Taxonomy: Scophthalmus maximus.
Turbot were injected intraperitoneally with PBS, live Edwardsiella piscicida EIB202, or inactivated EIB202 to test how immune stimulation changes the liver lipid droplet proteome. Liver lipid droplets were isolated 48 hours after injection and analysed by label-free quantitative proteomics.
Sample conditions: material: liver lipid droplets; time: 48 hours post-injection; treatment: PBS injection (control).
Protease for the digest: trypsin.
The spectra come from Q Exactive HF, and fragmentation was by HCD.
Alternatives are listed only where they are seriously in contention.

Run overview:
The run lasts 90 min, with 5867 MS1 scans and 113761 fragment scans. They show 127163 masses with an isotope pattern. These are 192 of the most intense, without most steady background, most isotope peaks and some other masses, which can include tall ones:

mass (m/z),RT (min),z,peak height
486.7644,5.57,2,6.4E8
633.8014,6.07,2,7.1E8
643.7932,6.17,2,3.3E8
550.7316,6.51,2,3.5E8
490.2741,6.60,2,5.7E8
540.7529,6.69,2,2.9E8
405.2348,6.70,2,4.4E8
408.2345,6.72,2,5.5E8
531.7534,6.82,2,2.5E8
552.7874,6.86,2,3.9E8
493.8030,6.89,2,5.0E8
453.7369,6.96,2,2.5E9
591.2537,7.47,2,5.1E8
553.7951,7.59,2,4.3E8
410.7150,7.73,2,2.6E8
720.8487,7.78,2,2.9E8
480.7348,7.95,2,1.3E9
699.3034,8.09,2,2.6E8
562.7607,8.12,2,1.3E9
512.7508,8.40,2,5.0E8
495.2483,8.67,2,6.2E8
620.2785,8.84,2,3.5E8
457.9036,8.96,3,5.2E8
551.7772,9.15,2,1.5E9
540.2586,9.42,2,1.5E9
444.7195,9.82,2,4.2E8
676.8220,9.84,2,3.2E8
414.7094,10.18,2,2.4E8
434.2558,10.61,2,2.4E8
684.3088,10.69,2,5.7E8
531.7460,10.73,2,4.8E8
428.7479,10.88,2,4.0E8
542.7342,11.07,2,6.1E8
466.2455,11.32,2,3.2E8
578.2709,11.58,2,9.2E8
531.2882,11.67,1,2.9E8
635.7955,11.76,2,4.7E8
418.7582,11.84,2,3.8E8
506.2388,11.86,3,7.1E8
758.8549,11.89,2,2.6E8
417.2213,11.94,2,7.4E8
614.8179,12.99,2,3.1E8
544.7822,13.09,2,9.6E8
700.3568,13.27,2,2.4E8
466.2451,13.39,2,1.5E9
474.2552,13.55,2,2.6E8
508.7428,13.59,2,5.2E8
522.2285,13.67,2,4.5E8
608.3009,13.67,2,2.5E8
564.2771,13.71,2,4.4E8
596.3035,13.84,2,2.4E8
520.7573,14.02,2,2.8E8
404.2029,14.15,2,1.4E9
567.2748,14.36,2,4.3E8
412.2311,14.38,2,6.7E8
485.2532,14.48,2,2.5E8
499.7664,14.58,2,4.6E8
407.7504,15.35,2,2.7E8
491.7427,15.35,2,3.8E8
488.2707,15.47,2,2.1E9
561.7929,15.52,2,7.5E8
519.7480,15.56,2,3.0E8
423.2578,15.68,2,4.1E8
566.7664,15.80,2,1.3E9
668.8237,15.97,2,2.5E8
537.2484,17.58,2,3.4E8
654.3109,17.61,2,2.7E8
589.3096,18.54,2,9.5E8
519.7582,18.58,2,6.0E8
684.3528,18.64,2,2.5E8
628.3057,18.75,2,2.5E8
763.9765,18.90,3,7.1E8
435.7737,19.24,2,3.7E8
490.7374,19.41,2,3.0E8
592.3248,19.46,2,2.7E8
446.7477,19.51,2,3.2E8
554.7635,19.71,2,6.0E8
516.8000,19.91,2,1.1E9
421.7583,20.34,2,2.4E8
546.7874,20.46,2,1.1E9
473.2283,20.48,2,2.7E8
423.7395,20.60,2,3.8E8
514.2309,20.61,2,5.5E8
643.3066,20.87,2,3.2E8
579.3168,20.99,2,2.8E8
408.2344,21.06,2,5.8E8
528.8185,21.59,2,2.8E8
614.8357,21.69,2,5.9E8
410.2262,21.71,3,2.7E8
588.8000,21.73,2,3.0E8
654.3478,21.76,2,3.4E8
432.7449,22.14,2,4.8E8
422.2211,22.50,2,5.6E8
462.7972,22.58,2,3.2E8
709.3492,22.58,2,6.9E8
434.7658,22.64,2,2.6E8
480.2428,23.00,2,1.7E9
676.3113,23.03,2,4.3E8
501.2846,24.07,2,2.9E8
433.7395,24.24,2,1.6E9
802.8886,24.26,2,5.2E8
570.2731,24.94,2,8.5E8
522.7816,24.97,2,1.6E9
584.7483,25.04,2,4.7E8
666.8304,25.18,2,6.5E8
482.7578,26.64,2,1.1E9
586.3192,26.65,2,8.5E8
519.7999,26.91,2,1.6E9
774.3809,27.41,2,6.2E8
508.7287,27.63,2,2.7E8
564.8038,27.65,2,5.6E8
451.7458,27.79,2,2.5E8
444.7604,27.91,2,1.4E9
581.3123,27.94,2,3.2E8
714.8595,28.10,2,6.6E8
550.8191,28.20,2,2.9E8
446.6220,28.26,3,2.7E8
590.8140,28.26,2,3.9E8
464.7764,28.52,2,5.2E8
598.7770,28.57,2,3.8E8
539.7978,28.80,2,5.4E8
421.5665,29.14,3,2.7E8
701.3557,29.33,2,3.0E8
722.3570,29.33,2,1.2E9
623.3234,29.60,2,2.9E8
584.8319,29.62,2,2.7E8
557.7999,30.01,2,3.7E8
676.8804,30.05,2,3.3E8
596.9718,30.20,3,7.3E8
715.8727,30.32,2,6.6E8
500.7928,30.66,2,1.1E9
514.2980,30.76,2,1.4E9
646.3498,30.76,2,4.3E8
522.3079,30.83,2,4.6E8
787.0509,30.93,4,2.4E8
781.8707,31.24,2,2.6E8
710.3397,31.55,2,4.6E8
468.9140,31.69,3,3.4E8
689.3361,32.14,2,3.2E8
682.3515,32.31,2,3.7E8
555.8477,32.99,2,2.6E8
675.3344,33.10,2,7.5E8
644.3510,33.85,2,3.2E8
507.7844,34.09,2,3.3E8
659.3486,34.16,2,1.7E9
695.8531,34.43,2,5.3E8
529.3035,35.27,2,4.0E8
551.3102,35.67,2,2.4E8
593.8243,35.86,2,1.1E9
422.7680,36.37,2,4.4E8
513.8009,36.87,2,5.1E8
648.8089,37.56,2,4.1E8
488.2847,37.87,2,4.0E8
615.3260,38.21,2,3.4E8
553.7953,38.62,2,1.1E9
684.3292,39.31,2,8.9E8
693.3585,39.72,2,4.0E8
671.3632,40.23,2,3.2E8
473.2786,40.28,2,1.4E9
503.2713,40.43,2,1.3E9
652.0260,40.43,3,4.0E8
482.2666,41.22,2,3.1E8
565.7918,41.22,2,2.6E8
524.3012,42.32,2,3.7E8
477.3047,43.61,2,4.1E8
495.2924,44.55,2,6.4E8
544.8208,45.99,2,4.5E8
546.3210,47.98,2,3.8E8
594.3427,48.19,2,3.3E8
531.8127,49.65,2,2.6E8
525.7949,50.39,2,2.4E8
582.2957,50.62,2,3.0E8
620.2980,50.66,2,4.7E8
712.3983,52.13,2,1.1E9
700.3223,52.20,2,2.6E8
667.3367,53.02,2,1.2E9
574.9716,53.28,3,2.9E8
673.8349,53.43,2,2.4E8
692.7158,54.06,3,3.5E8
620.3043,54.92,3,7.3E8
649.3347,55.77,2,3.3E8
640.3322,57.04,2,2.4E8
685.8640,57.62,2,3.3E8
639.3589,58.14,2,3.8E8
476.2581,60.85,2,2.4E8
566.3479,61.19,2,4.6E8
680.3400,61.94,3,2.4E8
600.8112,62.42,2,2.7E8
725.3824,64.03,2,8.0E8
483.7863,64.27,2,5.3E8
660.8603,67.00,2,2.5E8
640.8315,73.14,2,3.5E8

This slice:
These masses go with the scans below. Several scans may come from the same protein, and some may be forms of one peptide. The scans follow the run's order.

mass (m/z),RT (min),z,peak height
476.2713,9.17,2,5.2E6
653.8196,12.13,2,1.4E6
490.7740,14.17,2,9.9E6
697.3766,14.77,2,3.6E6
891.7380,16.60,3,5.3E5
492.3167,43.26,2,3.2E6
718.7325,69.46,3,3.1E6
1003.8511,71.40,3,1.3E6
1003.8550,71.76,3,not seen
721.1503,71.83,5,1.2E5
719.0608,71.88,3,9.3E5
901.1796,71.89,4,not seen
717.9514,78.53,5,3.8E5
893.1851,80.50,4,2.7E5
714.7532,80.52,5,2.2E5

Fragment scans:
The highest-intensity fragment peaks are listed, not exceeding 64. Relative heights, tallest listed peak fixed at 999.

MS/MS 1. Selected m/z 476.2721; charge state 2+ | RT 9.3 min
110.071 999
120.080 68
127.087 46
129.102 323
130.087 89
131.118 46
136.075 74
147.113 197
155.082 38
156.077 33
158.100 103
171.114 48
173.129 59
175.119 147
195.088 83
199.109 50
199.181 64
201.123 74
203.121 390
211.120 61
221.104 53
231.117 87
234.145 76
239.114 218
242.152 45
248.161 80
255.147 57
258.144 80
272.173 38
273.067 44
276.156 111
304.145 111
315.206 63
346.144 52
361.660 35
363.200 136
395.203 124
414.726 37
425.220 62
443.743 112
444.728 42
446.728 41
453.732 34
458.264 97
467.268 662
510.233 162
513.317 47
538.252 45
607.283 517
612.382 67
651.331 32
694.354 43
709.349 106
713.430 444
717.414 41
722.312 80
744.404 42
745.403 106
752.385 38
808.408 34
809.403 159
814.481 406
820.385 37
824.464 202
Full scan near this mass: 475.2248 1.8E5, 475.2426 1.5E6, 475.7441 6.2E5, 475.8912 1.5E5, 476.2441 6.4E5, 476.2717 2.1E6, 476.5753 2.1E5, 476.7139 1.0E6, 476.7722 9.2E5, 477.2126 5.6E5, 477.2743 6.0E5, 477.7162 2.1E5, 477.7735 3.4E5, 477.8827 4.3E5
Assignments: 110.071 -> immonium H, 175.119 -> y1, 211.120 -> a2, 221.104 -> b2-H2O, 239.114 -> b2, 255.147 -> y2-NH3, 272.173 -> y2, 467.268 -> precursor-H2O²⁺, 513.317 -> y4, 612.382 -> y5, 713.430 -> y6, 814.481 -> y7
Peptide call: HTTVQLPR
Estimated confidence: confident
From: Phospholipid phosphatase-related protein type 3 (F2P81_003235, A0A6A4TC73)

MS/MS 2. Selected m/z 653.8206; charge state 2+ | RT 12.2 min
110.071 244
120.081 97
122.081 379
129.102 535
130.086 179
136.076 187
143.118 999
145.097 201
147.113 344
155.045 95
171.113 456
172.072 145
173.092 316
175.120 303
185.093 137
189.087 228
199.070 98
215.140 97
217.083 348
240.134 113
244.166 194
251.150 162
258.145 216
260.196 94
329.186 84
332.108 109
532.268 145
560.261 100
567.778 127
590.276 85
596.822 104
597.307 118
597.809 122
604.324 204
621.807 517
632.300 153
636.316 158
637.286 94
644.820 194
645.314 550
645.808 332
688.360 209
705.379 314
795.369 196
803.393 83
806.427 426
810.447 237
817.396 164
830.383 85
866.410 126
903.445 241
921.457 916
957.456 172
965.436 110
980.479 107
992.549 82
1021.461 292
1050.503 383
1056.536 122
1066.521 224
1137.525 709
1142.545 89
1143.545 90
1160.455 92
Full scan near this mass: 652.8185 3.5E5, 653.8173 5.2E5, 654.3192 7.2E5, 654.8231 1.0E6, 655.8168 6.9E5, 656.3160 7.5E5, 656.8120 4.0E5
Assignments: 129.102 -> y1-H2O, 130.086 -> y1-NH3, 145.097 -> a2, 147.113 -> y1, 173.092 -> b2, 532.268 -> y5, 567.778 -> y11²⁺, 644.820 -> precursor-H2O²⁺, 688.360 -> y7, 817.396 -> y8, 957.456 -> y10-CH4SO, 1021.461 -> y10
Peptide call: TALGM[Oxidation]EGVDGNVK
Estimated confidence: confident
From: Phospholipid phosphatase-related protein type 3 (F2P81_003235, A0A6A4TC73)
Another precursor seems to contribute: GLSEDTTDQTLK/2 at m/z 654.32, with 171.113 -> b2, 258.145 -> b3, 260.196 -> y2, 705.379 -> y6, 806.427 -> y7, 1137.525 -> y10

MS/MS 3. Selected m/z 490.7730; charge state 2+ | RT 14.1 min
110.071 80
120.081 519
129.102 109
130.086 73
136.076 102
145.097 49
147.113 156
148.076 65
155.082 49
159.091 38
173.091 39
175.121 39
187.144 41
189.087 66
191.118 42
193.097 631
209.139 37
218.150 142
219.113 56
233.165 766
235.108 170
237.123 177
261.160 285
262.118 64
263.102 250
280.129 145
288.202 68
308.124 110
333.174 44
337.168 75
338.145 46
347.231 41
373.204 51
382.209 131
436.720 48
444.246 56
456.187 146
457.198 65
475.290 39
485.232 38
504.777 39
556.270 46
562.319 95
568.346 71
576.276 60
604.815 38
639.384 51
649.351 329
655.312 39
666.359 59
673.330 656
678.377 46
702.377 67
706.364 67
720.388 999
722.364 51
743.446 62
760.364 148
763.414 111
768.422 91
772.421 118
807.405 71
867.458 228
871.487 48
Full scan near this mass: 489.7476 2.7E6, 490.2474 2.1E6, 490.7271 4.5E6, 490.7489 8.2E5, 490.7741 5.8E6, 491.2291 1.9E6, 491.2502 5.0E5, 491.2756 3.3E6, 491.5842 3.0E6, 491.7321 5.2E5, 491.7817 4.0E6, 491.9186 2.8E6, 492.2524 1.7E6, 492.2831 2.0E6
Assignments: 120.081 -> immonium F, 129.102 -> y1-H2O, 130.086 -> y1-NH3, 145.097 -> internal AT-CO, 147.113 -> y1, 155.082 -> internal AT-H2O, 173.091 -> internal AT, 191.118 -> internal FA-CO, 219.113 -> internal FA, 233.165 -> a2, 261.160 -> b2, 347.231 -> y3, 475.290 -> y5, 562.319 -> y6, 649.351 -> y7, 702.377 -> y8-H2O, 720.388 -> y8, 867.458 -> y9
Peptide call: LFASSGATVK
Estimated confidence: confident
From: Phospholipid phosphatase-related protein type 3 (F2P81_003235, A0A6A4TC73)

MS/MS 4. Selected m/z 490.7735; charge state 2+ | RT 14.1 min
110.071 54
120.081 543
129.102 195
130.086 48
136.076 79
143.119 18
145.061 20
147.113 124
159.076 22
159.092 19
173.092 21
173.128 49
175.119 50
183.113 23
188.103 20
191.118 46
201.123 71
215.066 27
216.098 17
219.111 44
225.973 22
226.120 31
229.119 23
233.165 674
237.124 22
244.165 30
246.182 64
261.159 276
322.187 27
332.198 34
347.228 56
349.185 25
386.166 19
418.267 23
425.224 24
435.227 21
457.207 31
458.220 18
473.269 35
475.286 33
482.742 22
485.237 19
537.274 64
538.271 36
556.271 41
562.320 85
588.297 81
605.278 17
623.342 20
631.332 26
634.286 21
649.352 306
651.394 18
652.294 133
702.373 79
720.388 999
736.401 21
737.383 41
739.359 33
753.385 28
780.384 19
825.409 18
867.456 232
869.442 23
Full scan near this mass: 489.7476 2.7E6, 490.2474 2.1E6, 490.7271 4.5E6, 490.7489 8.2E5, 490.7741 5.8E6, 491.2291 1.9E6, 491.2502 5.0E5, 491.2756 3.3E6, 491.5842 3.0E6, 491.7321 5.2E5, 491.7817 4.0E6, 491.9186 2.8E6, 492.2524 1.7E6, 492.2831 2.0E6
The same precursor as scan 3 and at about the same time. The peaks in common include that scan's b2, y1, y3, y5, y6, y7, y8 and y9.
Assignments: 120.081 -> immonium F, 129.102 -> y1-H2O, 130.086 -> y1-NH3, 145.061 -> internal SG, 147.113 -> y1, 159.076 -> internal AS, 173.092 -> internal AT, 173.128 -> internal TV-CO, 183.113 -> internal TV-H2O, 191.118 -> internal FA-CO, 201.123 -> internal TV, 216.098 -> internal SGA, 219.111 -> internal FA, 233.165 -> a2, 246.182 -> y2, 261.159 -> b2, 332.198 -> b3, 347.228 -> y3, 418.267 -> y4, 425.224 -> y9-H2O²⁺, 475.286 -> y5, 562.320 -> y6, 649.352 -> y7, 702.373 -> y8-H2O, 720.388 -> y8, 867.456 -> y9
Peptide call: LFASSGATVK
Estimated confidence: confident
From: Phospholipid phosphatase-related protein type 3 (F2P81_003235, A0A6A4TC73)

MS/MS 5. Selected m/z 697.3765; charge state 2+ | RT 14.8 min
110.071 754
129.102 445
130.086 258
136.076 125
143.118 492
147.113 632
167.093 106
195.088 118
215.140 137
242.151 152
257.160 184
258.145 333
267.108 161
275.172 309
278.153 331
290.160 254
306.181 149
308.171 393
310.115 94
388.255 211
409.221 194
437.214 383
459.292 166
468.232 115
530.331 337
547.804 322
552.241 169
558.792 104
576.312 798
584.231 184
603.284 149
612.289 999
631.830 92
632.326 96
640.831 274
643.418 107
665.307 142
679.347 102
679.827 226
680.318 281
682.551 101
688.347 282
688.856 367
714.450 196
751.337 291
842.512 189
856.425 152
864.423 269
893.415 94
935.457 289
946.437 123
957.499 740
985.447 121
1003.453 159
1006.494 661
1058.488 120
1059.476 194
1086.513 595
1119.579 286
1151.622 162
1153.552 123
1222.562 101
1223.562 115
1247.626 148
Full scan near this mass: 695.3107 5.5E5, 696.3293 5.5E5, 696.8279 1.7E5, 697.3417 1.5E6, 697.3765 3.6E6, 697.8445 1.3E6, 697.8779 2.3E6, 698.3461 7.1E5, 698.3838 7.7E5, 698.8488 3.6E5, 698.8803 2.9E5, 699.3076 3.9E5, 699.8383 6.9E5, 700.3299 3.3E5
Assignments: 110.071 -> immonium H, 129.102 -> y1-H2O, 130.086 -> y1-NH3, 147.113 -> y1, 167.093 -> internal GH-CO, 195.088 -> internal GH, 215.140 -> a2, 242.151 -> internal LQ, 257.160 -> y2-H2O, 258.145 -> y2-NH3, 275.172 -> y2, 310.115 -> internal GHD, 388.255 -> y3, 409.221 -> a4, 437.214 -> b4, 459.292 -> y4, 468.232 -> b9²⁺, 530.331 -> y5, 547.804 -> y10²⁺, 552.241 -> b5, 576.312 -> y11²⁺, 631.830 -> y12-H2O²⁺, 632.326 -> y12-NH3²⁺, 640.831 -> y12²⁺, 643.418 -> y6, 688.856 -> precursor-NH3²⁺, 714.450 -> y7, 751.337 -> b7, 842.512 -> y8, 864.423 -> b8, 935.457 -> b9, 1006.494 -> b10, 1119.579 -> b11, 1151.622 -> y11, 1247.626 -> b12
Peptide call: LEGHDQAIAALQK
Estimated confidence: confident
From: Putative cytoskeleton-associated protein 4 (F2P81_018894, A0A2U9B2Y6)

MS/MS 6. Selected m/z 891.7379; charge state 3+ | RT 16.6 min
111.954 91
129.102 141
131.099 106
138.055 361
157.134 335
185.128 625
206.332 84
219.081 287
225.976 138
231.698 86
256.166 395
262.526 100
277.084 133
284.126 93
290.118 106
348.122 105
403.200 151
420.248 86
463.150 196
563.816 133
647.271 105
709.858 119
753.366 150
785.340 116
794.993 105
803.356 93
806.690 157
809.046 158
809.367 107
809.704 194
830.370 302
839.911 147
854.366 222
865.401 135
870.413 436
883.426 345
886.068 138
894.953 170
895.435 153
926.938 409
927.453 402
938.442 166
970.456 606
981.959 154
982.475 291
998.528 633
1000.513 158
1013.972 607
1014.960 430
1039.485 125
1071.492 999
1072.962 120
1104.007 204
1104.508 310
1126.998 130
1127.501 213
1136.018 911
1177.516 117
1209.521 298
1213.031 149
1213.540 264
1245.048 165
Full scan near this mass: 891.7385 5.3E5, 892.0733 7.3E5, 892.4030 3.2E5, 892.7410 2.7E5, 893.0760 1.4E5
Assignments: 157.134 -> a2, 185.128 -> b2, 219.081 -> internal AM[Oxidation], 256.166 -> b3, 277.084 -> internal M[Oxidation]E, 290.118 -> internal AAM[Oxidation], 348.122 -> internal AM[Oxidation]E, 403.200 -> b4, 463.150 -> internal AM[Oxidation]ED, 563.816 -> y9²⁺, 647.271 -> b6, 806.690 -> y22³⁺, 830.370 -> y23³⁺, 839.911 -> y15²⁺, 883.426 -> y16²⁺, 886.068 -> precursor-NH3³⁺, 926.938 -> y17²⁺, 970.456 -> y18²⁺, 998.528 -> y8, 1013.972 -> y19²⁺, 1039.485 -> y20-CH4SO²⁺, 1071.492 -> y20²⁺, 1104.007 -> y21-CH4SO²⁺, 1104.508 -> y21-CH4SO²⁺ iso1, 1126.998 -> y21-H2O²⁺, 1127.501 -> y21-NH3²⁺, 1136.018 -> y21²⁺, 1209.521 -> y22²⁺, 1245.048 -> y23²⁺
Peptide call: LAAM[Oxidation]EDSSSSSSSGSM[Oxidation]KPEQLENLR
Estimated confidence: fairly confident
From: Putative cytoskeleton-associated protein 4 (F2P81_018894, A0A2U9B2Y6)

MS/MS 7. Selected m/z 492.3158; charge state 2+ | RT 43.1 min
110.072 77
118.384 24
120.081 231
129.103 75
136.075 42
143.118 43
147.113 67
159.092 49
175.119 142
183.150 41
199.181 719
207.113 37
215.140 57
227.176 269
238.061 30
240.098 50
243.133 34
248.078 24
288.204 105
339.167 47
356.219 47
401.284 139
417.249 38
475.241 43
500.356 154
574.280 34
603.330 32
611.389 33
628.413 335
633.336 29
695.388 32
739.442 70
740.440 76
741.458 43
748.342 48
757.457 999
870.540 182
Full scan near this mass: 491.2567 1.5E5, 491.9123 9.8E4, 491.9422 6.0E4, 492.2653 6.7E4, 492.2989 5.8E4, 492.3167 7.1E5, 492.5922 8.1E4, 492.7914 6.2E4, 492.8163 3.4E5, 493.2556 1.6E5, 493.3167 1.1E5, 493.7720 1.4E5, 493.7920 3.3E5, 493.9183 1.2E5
Assignments: 175.119 -> y1, 199.181 -> a2, 215.140 -> internal LE-CO, 227.176 -> b2, 243.133 -> internal LE, 288.204 -> y2, 356.219 -> b3, 401.284 -> y3, 500.356 -> y4, 611.389 -> y5-NH3, 628.413 -> y5, 739.442 -> y6-H2O, 757.457 -> y6, 870.540 -> y7
Peptide call: LLEQVILR
Estimated confidence: confident
From: Phospholipid phosphatase-related protein type 3 (F2P81_003235, A0A6A4TC73)

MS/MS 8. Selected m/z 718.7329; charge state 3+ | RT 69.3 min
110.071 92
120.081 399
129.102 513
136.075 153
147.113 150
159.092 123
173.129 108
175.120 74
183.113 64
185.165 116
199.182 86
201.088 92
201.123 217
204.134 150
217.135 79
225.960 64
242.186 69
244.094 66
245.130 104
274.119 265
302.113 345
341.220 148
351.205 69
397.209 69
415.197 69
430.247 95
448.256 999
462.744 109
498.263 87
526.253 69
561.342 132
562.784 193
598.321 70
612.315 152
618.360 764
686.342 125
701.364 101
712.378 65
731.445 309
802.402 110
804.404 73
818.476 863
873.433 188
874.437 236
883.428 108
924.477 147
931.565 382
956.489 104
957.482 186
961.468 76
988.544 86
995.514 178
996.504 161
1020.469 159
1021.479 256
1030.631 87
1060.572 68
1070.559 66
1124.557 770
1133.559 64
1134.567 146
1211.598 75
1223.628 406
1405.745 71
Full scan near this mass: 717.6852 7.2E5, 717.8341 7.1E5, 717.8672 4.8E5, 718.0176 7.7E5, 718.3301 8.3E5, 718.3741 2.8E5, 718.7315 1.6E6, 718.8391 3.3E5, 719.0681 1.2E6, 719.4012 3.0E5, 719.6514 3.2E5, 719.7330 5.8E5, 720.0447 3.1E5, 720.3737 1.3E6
Assignments: 120.081 -> immonium F, 129.102 -> y1-H2O, 147.113 -> y1, 173.129 -> internal IS-CO, 183.113 -> internal IS-H2O, 201.088 -> internal EA, 201.123 -> internal IS, 204.134 -> y2, 217.135 -> internal PF-CO, 242.186 -> b2, 244.094 -> internal NE, 245.130 -> internal PF, 351.205 -> y3, 430.247 -> y4-H2O, 448.256 -> y4, 462.744 -> b8²⁺, 498.263 -> b9²⁺, 561.342 -> y5, 562.784 -> b10²⁺, 612.315 -> b11²⁺, 618.360 -> y6, 712.378 -> b13²⁺, 731.445 -> y7, 818.476 -> y8, 924.477 -> b8, 931.565 -> y9, 995.514 -> b9, 1030.631 -> y10, 1124.557 -> b10, 1223.628 -> b11, 1405.745 -> b13-H2O
Peptide call: KLPNDINEAEVISLGLPFGK
Estimated confidence: confident
From: Phospholipid phosphatase-related protein type 3 (F2P81_003235, A0A6A4TC73)
Another precursor seems to contribute: DWLM[Oxidation]AYLESYK/2 at m/z 717.83, with 302.113 -> b2, 397.209 -> y3, 415.197 -> b3, 526.253 -> y4, 802.402 -> y6, 873.433 -> y7, 1020.469 -> y8, 1133.559 -> y9

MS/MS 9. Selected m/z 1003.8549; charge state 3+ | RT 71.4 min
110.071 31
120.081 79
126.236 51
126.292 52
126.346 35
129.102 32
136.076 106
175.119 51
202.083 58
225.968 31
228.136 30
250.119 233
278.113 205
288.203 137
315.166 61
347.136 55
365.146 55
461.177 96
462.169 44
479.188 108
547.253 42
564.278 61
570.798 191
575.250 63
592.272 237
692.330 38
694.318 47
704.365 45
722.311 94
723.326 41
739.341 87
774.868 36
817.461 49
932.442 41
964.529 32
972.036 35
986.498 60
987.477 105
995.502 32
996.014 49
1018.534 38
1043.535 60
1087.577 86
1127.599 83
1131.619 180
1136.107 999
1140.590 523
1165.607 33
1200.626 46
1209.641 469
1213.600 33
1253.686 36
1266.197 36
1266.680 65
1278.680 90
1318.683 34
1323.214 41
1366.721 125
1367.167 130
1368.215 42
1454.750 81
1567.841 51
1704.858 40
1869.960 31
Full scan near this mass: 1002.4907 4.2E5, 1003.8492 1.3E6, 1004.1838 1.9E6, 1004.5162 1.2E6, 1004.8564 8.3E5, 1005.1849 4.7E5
Assignments: 110.071 -> immonium H, 120.081 -> immonium F, 136.076 -> immonium Y, 175.119 -> y1, 202.083 -> internal SN, 228.136 -> internal NI, 250.119 -> a2, 278.113 -> b2, 288.203 -> y2, 315.166 -> internal SNI, 347.136 -> b3-H2O, 365.146 -> b3, 461.177 -> b4-H2O, 462.169 -> b4-NH3, 479.188 -> b4, 564.278 -> a5, 570.798 -> y10²⁺, 575.250 -> b5-NH3, 592.272 -> b5, 722.311 -> b6-NH3, 739.341 -> b6, 1043.535 -> y9, 1087.577 -> y20²⁺, 1127.599 -> y21-NH3²⁺, 1136.107 -> y21²⁺, 1140.590 -> y10, 1200.626 -> y22-H2O²⁺, 1209.641 -> y22²⁺, 1253.686 -> y11, 1266.197 -> y23²⁺, 1323.214 -> y24²⁺, 1366.721 -> y25²⁺, 1454.750 -> y13, 1567.841 -> y14, 1869.960 -> b17
Peptide call: NYSNIFPPSATLHLSNIPPSVVEEDLR
Estimated confidence: fairly confident
From: Phospholipid phosphatase-related protein type 3 (F2P81_003235, A0A6A4TC73)

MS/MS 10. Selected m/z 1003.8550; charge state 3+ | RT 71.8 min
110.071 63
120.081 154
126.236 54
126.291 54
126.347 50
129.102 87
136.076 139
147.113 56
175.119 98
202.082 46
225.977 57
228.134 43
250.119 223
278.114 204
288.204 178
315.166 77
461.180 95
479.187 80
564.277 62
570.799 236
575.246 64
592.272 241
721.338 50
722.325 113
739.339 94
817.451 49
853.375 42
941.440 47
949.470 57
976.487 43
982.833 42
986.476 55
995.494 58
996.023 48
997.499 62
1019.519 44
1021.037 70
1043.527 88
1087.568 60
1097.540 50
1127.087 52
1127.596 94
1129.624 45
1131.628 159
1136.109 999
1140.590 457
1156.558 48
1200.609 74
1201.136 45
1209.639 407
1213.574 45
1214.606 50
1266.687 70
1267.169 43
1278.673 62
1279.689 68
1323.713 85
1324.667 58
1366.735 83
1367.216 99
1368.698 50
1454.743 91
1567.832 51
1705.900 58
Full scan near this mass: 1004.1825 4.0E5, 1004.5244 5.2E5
The same precursor as scan 9 and at about the same time. The peaks in common include scan 9's y10, y10²⁺, y13, y14, y20²⁺, y21²⁺, y22²⁺ and y25²⁺.
Assignments: 110.071 -> immonium H, 120.081 -> immonium F, 136.076 -> immonium Y, 175.119 -> y1, 202.082 -> internal SN, 228.134 -> internal NI, 250.119 -> a2, 278.114 -> b2, 288.204 -> y2, 315.166 -> internal SNI, 461.180 -> b4-H2O, 479.187 -> b4, 564.277 -> a5, 570.799 -> y10²⁺, 575.246 -> b5-NH3, 592.272 -> b5, 721.338 -> b6-H2O, 722.325 -> b6-NH3, 739.339 -> b6, 1043.527 -> y9, 1087.568 -> y20²⁺, 1127.087 -> y21-H2O²⁺, 1127.596 -> y21-NH3²⁺, 1136.109 -> y21²⁺, 1140.590 -> y10, 1201.136 -> y22-NH3²⁺, 1209.639 -> y22²⁺, 1366.735 -> y25²⁺, 1454.743 -> y13, 1567.832 -> y14
Peptide call: NYSNIFPPSATLHLSNIPPSVVEEDLR
Estimated confidence: fairly confident
From: Phospholipid phosphatase-related protein type 3 (F2P81_003235, A0A6A4TC73)

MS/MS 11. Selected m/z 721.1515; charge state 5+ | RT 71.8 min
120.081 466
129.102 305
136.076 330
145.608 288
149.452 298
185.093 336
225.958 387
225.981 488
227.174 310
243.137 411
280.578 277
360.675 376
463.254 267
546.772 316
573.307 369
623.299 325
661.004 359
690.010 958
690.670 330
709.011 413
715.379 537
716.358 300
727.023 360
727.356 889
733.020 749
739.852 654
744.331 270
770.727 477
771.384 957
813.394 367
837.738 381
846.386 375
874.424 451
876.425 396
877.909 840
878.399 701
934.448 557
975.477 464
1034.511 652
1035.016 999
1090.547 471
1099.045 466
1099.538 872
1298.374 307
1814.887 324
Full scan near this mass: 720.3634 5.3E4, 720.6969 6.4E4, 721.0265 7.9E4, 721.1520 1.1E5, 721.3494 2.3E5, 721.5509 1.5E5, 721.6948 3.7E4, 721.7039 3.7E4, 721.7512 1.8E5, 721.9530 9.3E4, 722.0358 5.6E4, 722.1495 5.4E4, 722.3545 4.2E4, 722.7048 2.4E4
Assignments: 120.081 -> immonium F, 573.307 -> b5, 623.299 -> y15³⁺, 661.004 -> y16³⁺, 690.010 -> y17³⁺, 733.020 -> y18³⁺, 739.852 -> y12²⁺, 770.727 -> y19³⁺, 813.394 -> y13²⁺, 846.386 -> b8-H2O, 876.425 -> b23³⁺, 877.909 -> y14²⁺, 934.448 -> y15²⁺, 1034.511 -> y17²⁺, 1035.016 -> y17²⁺ iso1, 1090.547 -> y9, 1099.045 -> y18²⁺, 1099.538 -> y18²⁺ iso1
Peptide call: M[Oxidation]ALIQM[Oxidation]GSVEEAIESLIEFHNHDLGENHHLR
Estimated confidence: fairly confident
From: Phospholipid phosphatase-related protein type 3 (F2P81_003235, A0A6A4TC73)

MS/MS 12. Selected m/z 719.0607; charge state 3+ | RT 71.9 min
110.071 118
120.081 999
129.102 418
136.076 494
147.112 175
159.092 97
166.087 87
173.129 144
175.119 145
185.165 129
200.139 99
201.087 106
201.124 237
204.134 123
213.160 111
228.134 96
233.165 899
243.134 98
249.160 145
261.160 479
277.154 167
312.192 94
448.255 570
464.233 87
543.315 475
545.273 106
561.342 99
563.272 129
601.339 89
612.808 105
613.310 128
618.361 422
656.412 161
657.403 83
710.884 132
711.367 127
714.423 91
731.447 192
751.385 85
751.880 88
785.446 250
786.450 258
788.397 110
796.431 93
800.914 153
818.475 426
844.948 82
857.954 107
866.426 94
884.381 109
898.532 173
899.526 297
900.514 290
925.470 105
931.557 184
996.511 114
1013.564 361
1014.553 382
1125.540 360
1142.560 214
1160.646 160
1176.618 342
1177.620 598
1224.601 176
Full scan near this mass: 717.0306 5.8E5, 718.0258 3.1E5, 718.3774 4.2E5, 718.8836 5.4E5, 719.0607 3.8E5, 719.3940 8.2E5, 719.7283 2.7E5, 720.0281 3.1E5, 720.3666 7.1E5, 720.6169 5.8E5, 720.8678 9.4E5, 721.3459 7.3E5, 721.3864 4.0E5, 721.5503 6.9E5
Relative to scan 8, the neutral mass is about 0.98 Da heavier. Recurring here: scan 8's y1, y2, y4, y5, y6, y7, y8 and y9. Shifted by that mass, divided by the ion's charge: scan 8's b8 to 925.470, b9 to 996.511, b10 to 1125.540, b10²⁺ to 563.272, b11 to 1224.601.
Assignments: 120.081 -> immonium F, 129.102 -> y1-H2O, 147.112 -> y1, 204.134 -> y2, 448.255 -> y4, 561.342 -> y5, 563.272 -> b10²⁺, 601.339 -> y6-NH3, 612.808 -> b11²⁺, 613.310 -> b11²⁺ iso1, 618.361 -> y6, 714.423 -> y7-NH3, 731.447 -> y7, 796.431 -> b7, 818.475 -> y8, 925.470 -> b8, 931.557 -> y9, 996.511 -> b9, 1125.540 -> b10, 1224.601 -> b11
Peptide call: KLPNDIN[Deamidated]EAEVISLGLPFGK
Estimated confidence: tentative
Alternative assignments: KLPN[Deamidated]DINEAEVISLGLPFGK [tentative]
The doubt is over which residue is modified.
From: Phospholipid phosphatase-related protein type 3 (F2P81_003235, A0A6A4TC73)

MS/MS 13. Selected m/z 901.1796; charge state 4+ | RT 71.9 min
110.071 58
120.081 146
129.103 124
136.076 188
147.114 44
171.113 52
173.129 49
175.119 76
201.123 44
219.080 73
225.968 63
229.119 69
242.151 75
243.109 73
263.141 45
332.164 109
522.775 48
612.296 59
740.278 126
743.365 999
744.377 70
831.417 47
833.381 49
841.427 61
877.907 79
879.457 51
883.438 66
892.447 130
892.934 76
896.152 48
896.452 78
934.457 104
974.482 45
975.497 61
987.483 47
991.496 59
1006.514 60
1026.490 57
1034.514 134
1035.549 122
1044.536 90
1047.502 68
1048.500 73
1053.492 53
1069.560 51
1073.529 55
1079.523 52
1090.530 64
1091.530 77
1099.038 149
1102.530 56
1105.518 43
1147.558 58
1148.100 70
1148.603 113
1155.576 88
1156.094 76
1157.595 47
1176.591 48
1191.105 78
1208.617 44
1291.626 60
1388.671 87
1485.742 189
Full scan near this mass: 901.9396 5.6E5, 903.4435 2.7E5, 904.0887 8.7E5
The same neutral mass as scan 11, at another charge and at about the same time. Recurring here: that scan's y9, y14²⁺, y15²⁺, y17²⁺ and y18²⁺.
Assignments: 110.071 -> immonium H, 120.081 -> immonium F, 175.119 -> y1, 219.080 -> b2, 332.164 -> b3, 877.907 -> y14²⁺, 934.457 -> y15²⁺, 975.497 -> y8, 1034.514 -> y17²⁺, 1073.529 -> y9-NH3, 1090.530 -> y9, 1091.530 -> y9 iso1, 1099.038 -> y18²⁺, 1105.518 -> b29³⁺, 1155.576 -> y19²⁺, 1191.105 -> y20²⁺, 1388.671 -> b13-NH3
Peptide call: M[Oxidation]ALIQM[Oxidation]GSVEEAIESLIEFHNHDLGENHHLR
Estimated confidence: fairly confident
From: Phospholipid phosphatase-related protein type 3 (F2P81_003235, A0A6A4TC73)

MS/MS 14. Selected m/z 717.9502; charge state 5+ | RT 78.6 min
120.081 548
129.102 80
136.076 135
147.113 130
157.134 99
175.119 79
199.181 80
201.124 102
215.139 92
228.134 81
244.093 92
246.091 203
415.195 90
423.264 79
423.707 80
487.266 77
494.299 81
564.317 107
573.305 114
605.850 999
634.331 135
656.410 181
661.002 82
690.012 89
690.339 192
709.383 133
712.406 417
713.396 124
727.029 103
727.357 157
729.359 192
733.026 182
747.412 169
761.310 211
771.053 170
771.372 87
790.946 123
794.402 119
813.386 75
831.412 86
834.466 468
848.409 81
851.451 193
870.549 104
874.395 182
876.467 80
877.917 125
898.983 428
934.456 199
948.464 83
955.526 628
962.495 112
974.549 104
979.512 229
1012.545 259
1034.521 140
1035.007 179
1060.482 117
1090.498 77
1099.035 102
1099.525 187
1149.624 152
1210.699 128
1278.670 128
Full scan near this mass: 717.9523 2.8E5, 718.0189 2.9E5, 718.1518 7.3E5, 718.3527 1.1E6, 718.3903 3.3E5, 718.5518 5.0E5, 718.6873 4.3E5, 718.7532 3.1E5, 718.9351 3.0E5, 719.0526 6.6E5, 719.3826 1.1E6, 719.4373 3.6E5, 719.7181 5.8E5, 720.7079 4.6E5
Relative to scan 13, the neutral mass is about 15.97 Da lighter. Shared peaks include that scan's y1, y14²⁺, y15²⁺, y17²⁺ and y18²⁺.
Assignments: 120.081 -> immonium F, 175.119 -> y1, 573.305 -> b5, 661.002 -> y16³⁺, 690.012 -> y17³⁺, 733.026 -> y18³⁺, 794.402 -> y20³⁺, 813.386 -> y13²⁺, 848.409 -> b8, 877.917 -> y14²⁺, 934.456 -> y15²⁺, 1034.521 -> y17²⁺, 1099.035 -> y18²⁺
Peptide call: M[Oxidation]ALIQMGSVEEAIESLIEFHNHDLGENHHLR
Estimated confidence: leaning
Alternative assignments: MALIQM[Oxidation]GSVEEAIESLIEFHNHDLGENHHLR [doubtful]
The doubt is over which residue is modified.
From: Phospholipid phosphatase-related protein type 3 (F2P81_003235, A0A6A4TC73)
Another precursor seems to contribute: LMQEAGVPPGVVNIIFGTGPR/3 at m/z 718.06, with 487.266 -> y5, 634.331 -> y6, 729.359 -> b7, 974.549 -> y9

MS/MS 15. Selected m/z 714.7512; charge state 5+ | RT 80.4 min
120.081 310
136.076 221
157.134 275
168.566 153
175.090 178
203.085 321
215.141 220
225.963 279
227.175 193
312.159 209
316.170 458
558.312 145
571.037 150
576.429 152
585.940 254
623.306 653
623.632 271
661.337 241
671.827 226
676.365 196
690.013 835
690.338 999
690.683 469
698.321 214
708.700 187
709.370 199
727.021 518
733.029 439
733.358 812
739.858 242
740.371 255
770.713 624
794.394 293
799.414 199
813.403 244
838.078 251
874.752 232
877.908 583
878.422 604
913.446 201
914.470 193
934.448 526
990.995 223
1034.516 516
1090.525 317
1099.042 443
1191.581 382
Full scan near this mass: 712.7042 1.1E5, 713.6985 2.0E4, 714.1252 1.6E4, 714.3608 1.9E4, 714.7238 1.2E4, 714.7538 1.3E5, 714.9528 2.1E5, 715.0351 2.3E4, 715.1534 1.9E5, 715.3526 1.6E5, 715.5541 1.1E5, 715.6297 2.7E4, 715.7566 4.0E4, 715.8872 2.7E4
Against scan 13, this peptide measures about 31.97 Da lighter. The peaks in common include scan 13's y9, y14²⁺, y15²⁺, y17²⁺ and y18²⁺.
Assignments: 120.081 -> immonium F, 175.090 -> a2, 203.085 -> b2, 227.175 -> internal LI, 316.170 -> b3, 623.306 -> y15³⁺, 676.365 -> y5, 690.013 -> y17³⁺, 733.029 -> y18³⁺, 733.358 -> y18³⁺ iso1, 739.858 -> y12²⁺, 770.713 -> y19³⁺, 794.394 -> y20³⁺, 813.403 -> y13²⁺, 877.908 -> y14²⁺, 913.446 -> y23³⁺, 934.448 -> y15²⁺, 990.995 -> y16²⁺, 1034.516 -> y17²⁺, 1090.525 -> y9, 1099.042 -> y18²⁺
Peptide call: MALIQMGSVEEAIESLIEFHNHDLGENHHLR
Estimated confidence: fairly confident
From: Phospholipid phosphatase-related protein type 3 (F2P81_003235, A0A6A4TC73)

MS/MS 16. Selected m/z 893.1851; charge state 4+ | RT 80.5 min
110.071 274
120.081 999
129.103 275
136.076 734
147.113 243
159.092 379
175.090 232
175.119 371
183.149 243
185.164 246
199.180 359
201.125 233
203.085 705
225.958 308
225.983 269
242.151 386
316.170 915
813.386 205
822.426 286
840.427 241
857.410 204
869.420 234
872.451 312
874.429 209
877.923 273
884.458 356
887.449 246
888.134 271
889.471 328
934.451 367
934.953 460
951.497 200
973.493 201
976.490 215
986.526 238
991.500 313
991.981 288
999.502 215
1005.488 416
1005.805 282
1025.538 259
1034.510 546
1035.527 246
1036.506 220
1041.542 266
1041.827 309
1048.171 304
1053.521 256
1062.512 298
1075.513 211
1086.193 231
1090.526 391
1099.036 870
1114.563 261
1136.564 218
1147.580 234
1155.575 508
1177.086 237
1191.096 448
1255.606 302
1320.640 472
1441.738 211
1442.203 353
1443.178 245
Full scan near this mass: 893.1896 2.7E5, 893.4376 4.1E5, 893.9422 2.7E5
The same neutral mass as scan 15, in a different charge state and at about the same time. Shared peaks include that scan's b2, b3, y9, y13²⁺, y14²⁺, y15²⁺, y17²⁺ and y18²⁺.
Assignments: 110.071 -> immonium H, 120.081 -> immonium F, 175.090 -> a2, 175.119 -> y1, 203.085 -> b2, 316.170 -> b3, 813.386 -> y13²⁺, 877.923 -> y14²⁺, 934.451 -> y15²⁺, 934.953 -> y15²⁺ iso1, 1034.510 -> y17²⁺, 1090.526 -> y9, 1099.036 -> y18²⁺, 1155.575 -> y19²⁺, 1191.096 -> y20²⁺, 1255.606 -> y21²⁺
Peptide call: MALIQMGSVEEAIESLIEFHNHDLGENHHLR
Estimated confidence: fairly confident
From: Phospholipid phosphatase-related protein type 3 (F2P81_003235, A0A6A4TC73)

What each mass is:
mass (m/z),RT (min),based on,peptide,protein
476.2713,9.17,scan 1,HTTVQLPR,Phospholipid phosphatase-related protein type 3 (A0A6A4TC73)
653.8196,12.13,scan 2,TALGM[Oxidation]EGVDGNVK,Phospholipid phosphatase-related protein type 3 (A0A6A4TC73)
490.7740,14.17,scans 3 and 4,LFASSGATVK,Phospholipid phosphatase-related protein type 3 (A0A6A4TC73)
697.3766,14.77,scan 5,LEGHDQAIAALQK,Putative cytoskeleton-associated protein 4 (A0A2U9B2Y6)
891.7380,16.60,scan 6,LAAM[Oxidation]EDSSSSSSSGSM[Oxidation]KPEQLENLR,Putative cytoskeleton-associated protein 4 (A0A2U9B2Y6)
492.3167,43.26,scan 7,LLEQVILR,Phospholipid phosphatase-related protein type 3 (A0A6A4TC73)
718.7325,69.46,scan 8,KLPNDINEAEVISLGLPFGK,Phospholipid phosphatase-related protein type 3 (A0A6A4TC73)
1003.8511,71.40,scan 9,NYSNIFPPSATLHLSNIPPSVVEEDLR,Phospholipid phosphatase-related protein type 3 (A0A6A4TC73)
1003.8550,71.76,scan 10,NYSNIFPPSATLHLSNIPPSVVEEDLR,Phospholipid phosphatase-related protein type 3 (A0A6A4TC73)
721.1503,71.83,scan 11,M[Oxidation]ALIQM[Oxidation]GSVEEAIESLIEFHNHDLGENHHLR,Phospholipid phosphatase-related protein type 3 (A0A6A4TC73)
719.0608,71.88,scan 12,KLPNDIN[Deamidated]EAEVISLGLPFGK (site uncertain),Phospholipid phosphatase-related protein type 3 (A0A6A4TC73)
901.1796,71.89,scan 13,M[Oxidation]ALIQM[Oxidation]GSVEEAIESLIEFHNHDLGENHHLR,Phospholipid phosphatase-related protein type 3 (A0A6A4TC73)
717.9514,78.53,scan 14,M[Oxidation]ALIQMGSVEEAIESLIEFHNHDLGENHHLR (site uncertain),Phospholipid phosphatase-related protein type 3 (A0A6A4TC73)
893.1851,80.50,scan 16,MALIQMGSVEEAIESLIEFHNHDLGENHHLR,Phospholipid phosphatase-related protein type 3 (A0A6A4TC73)
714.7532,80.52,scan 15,MALIQMGSVEEAIESLIEFHNHDLGENHHLR,Phospholipid phosphatase-related protein type 3 (A0A6A4TC73)

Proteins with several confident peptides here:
- Scans 1, 2, 3, 4, 7, 8, 9, 10, 11, 12, 13, 14, 15 and 16: 7 peptides of Phospholipid phosphatase-related protein type 3 (F2P81_003235, A0A6A4TC73). These scans cover residues 1414-1421, 1500-1512, 1648-1667, 2027-2034, 2061-2087, 2089-2098 and 2109-2139 of its 2147 residues.
- Scans 5 and 6: 2 peptides of Putative cytoskeleton-associated protein 4 (F2P81_018894, A0A2U9B2Y6). These scans cover residues 449-473 and 486-498 of its 519 residues.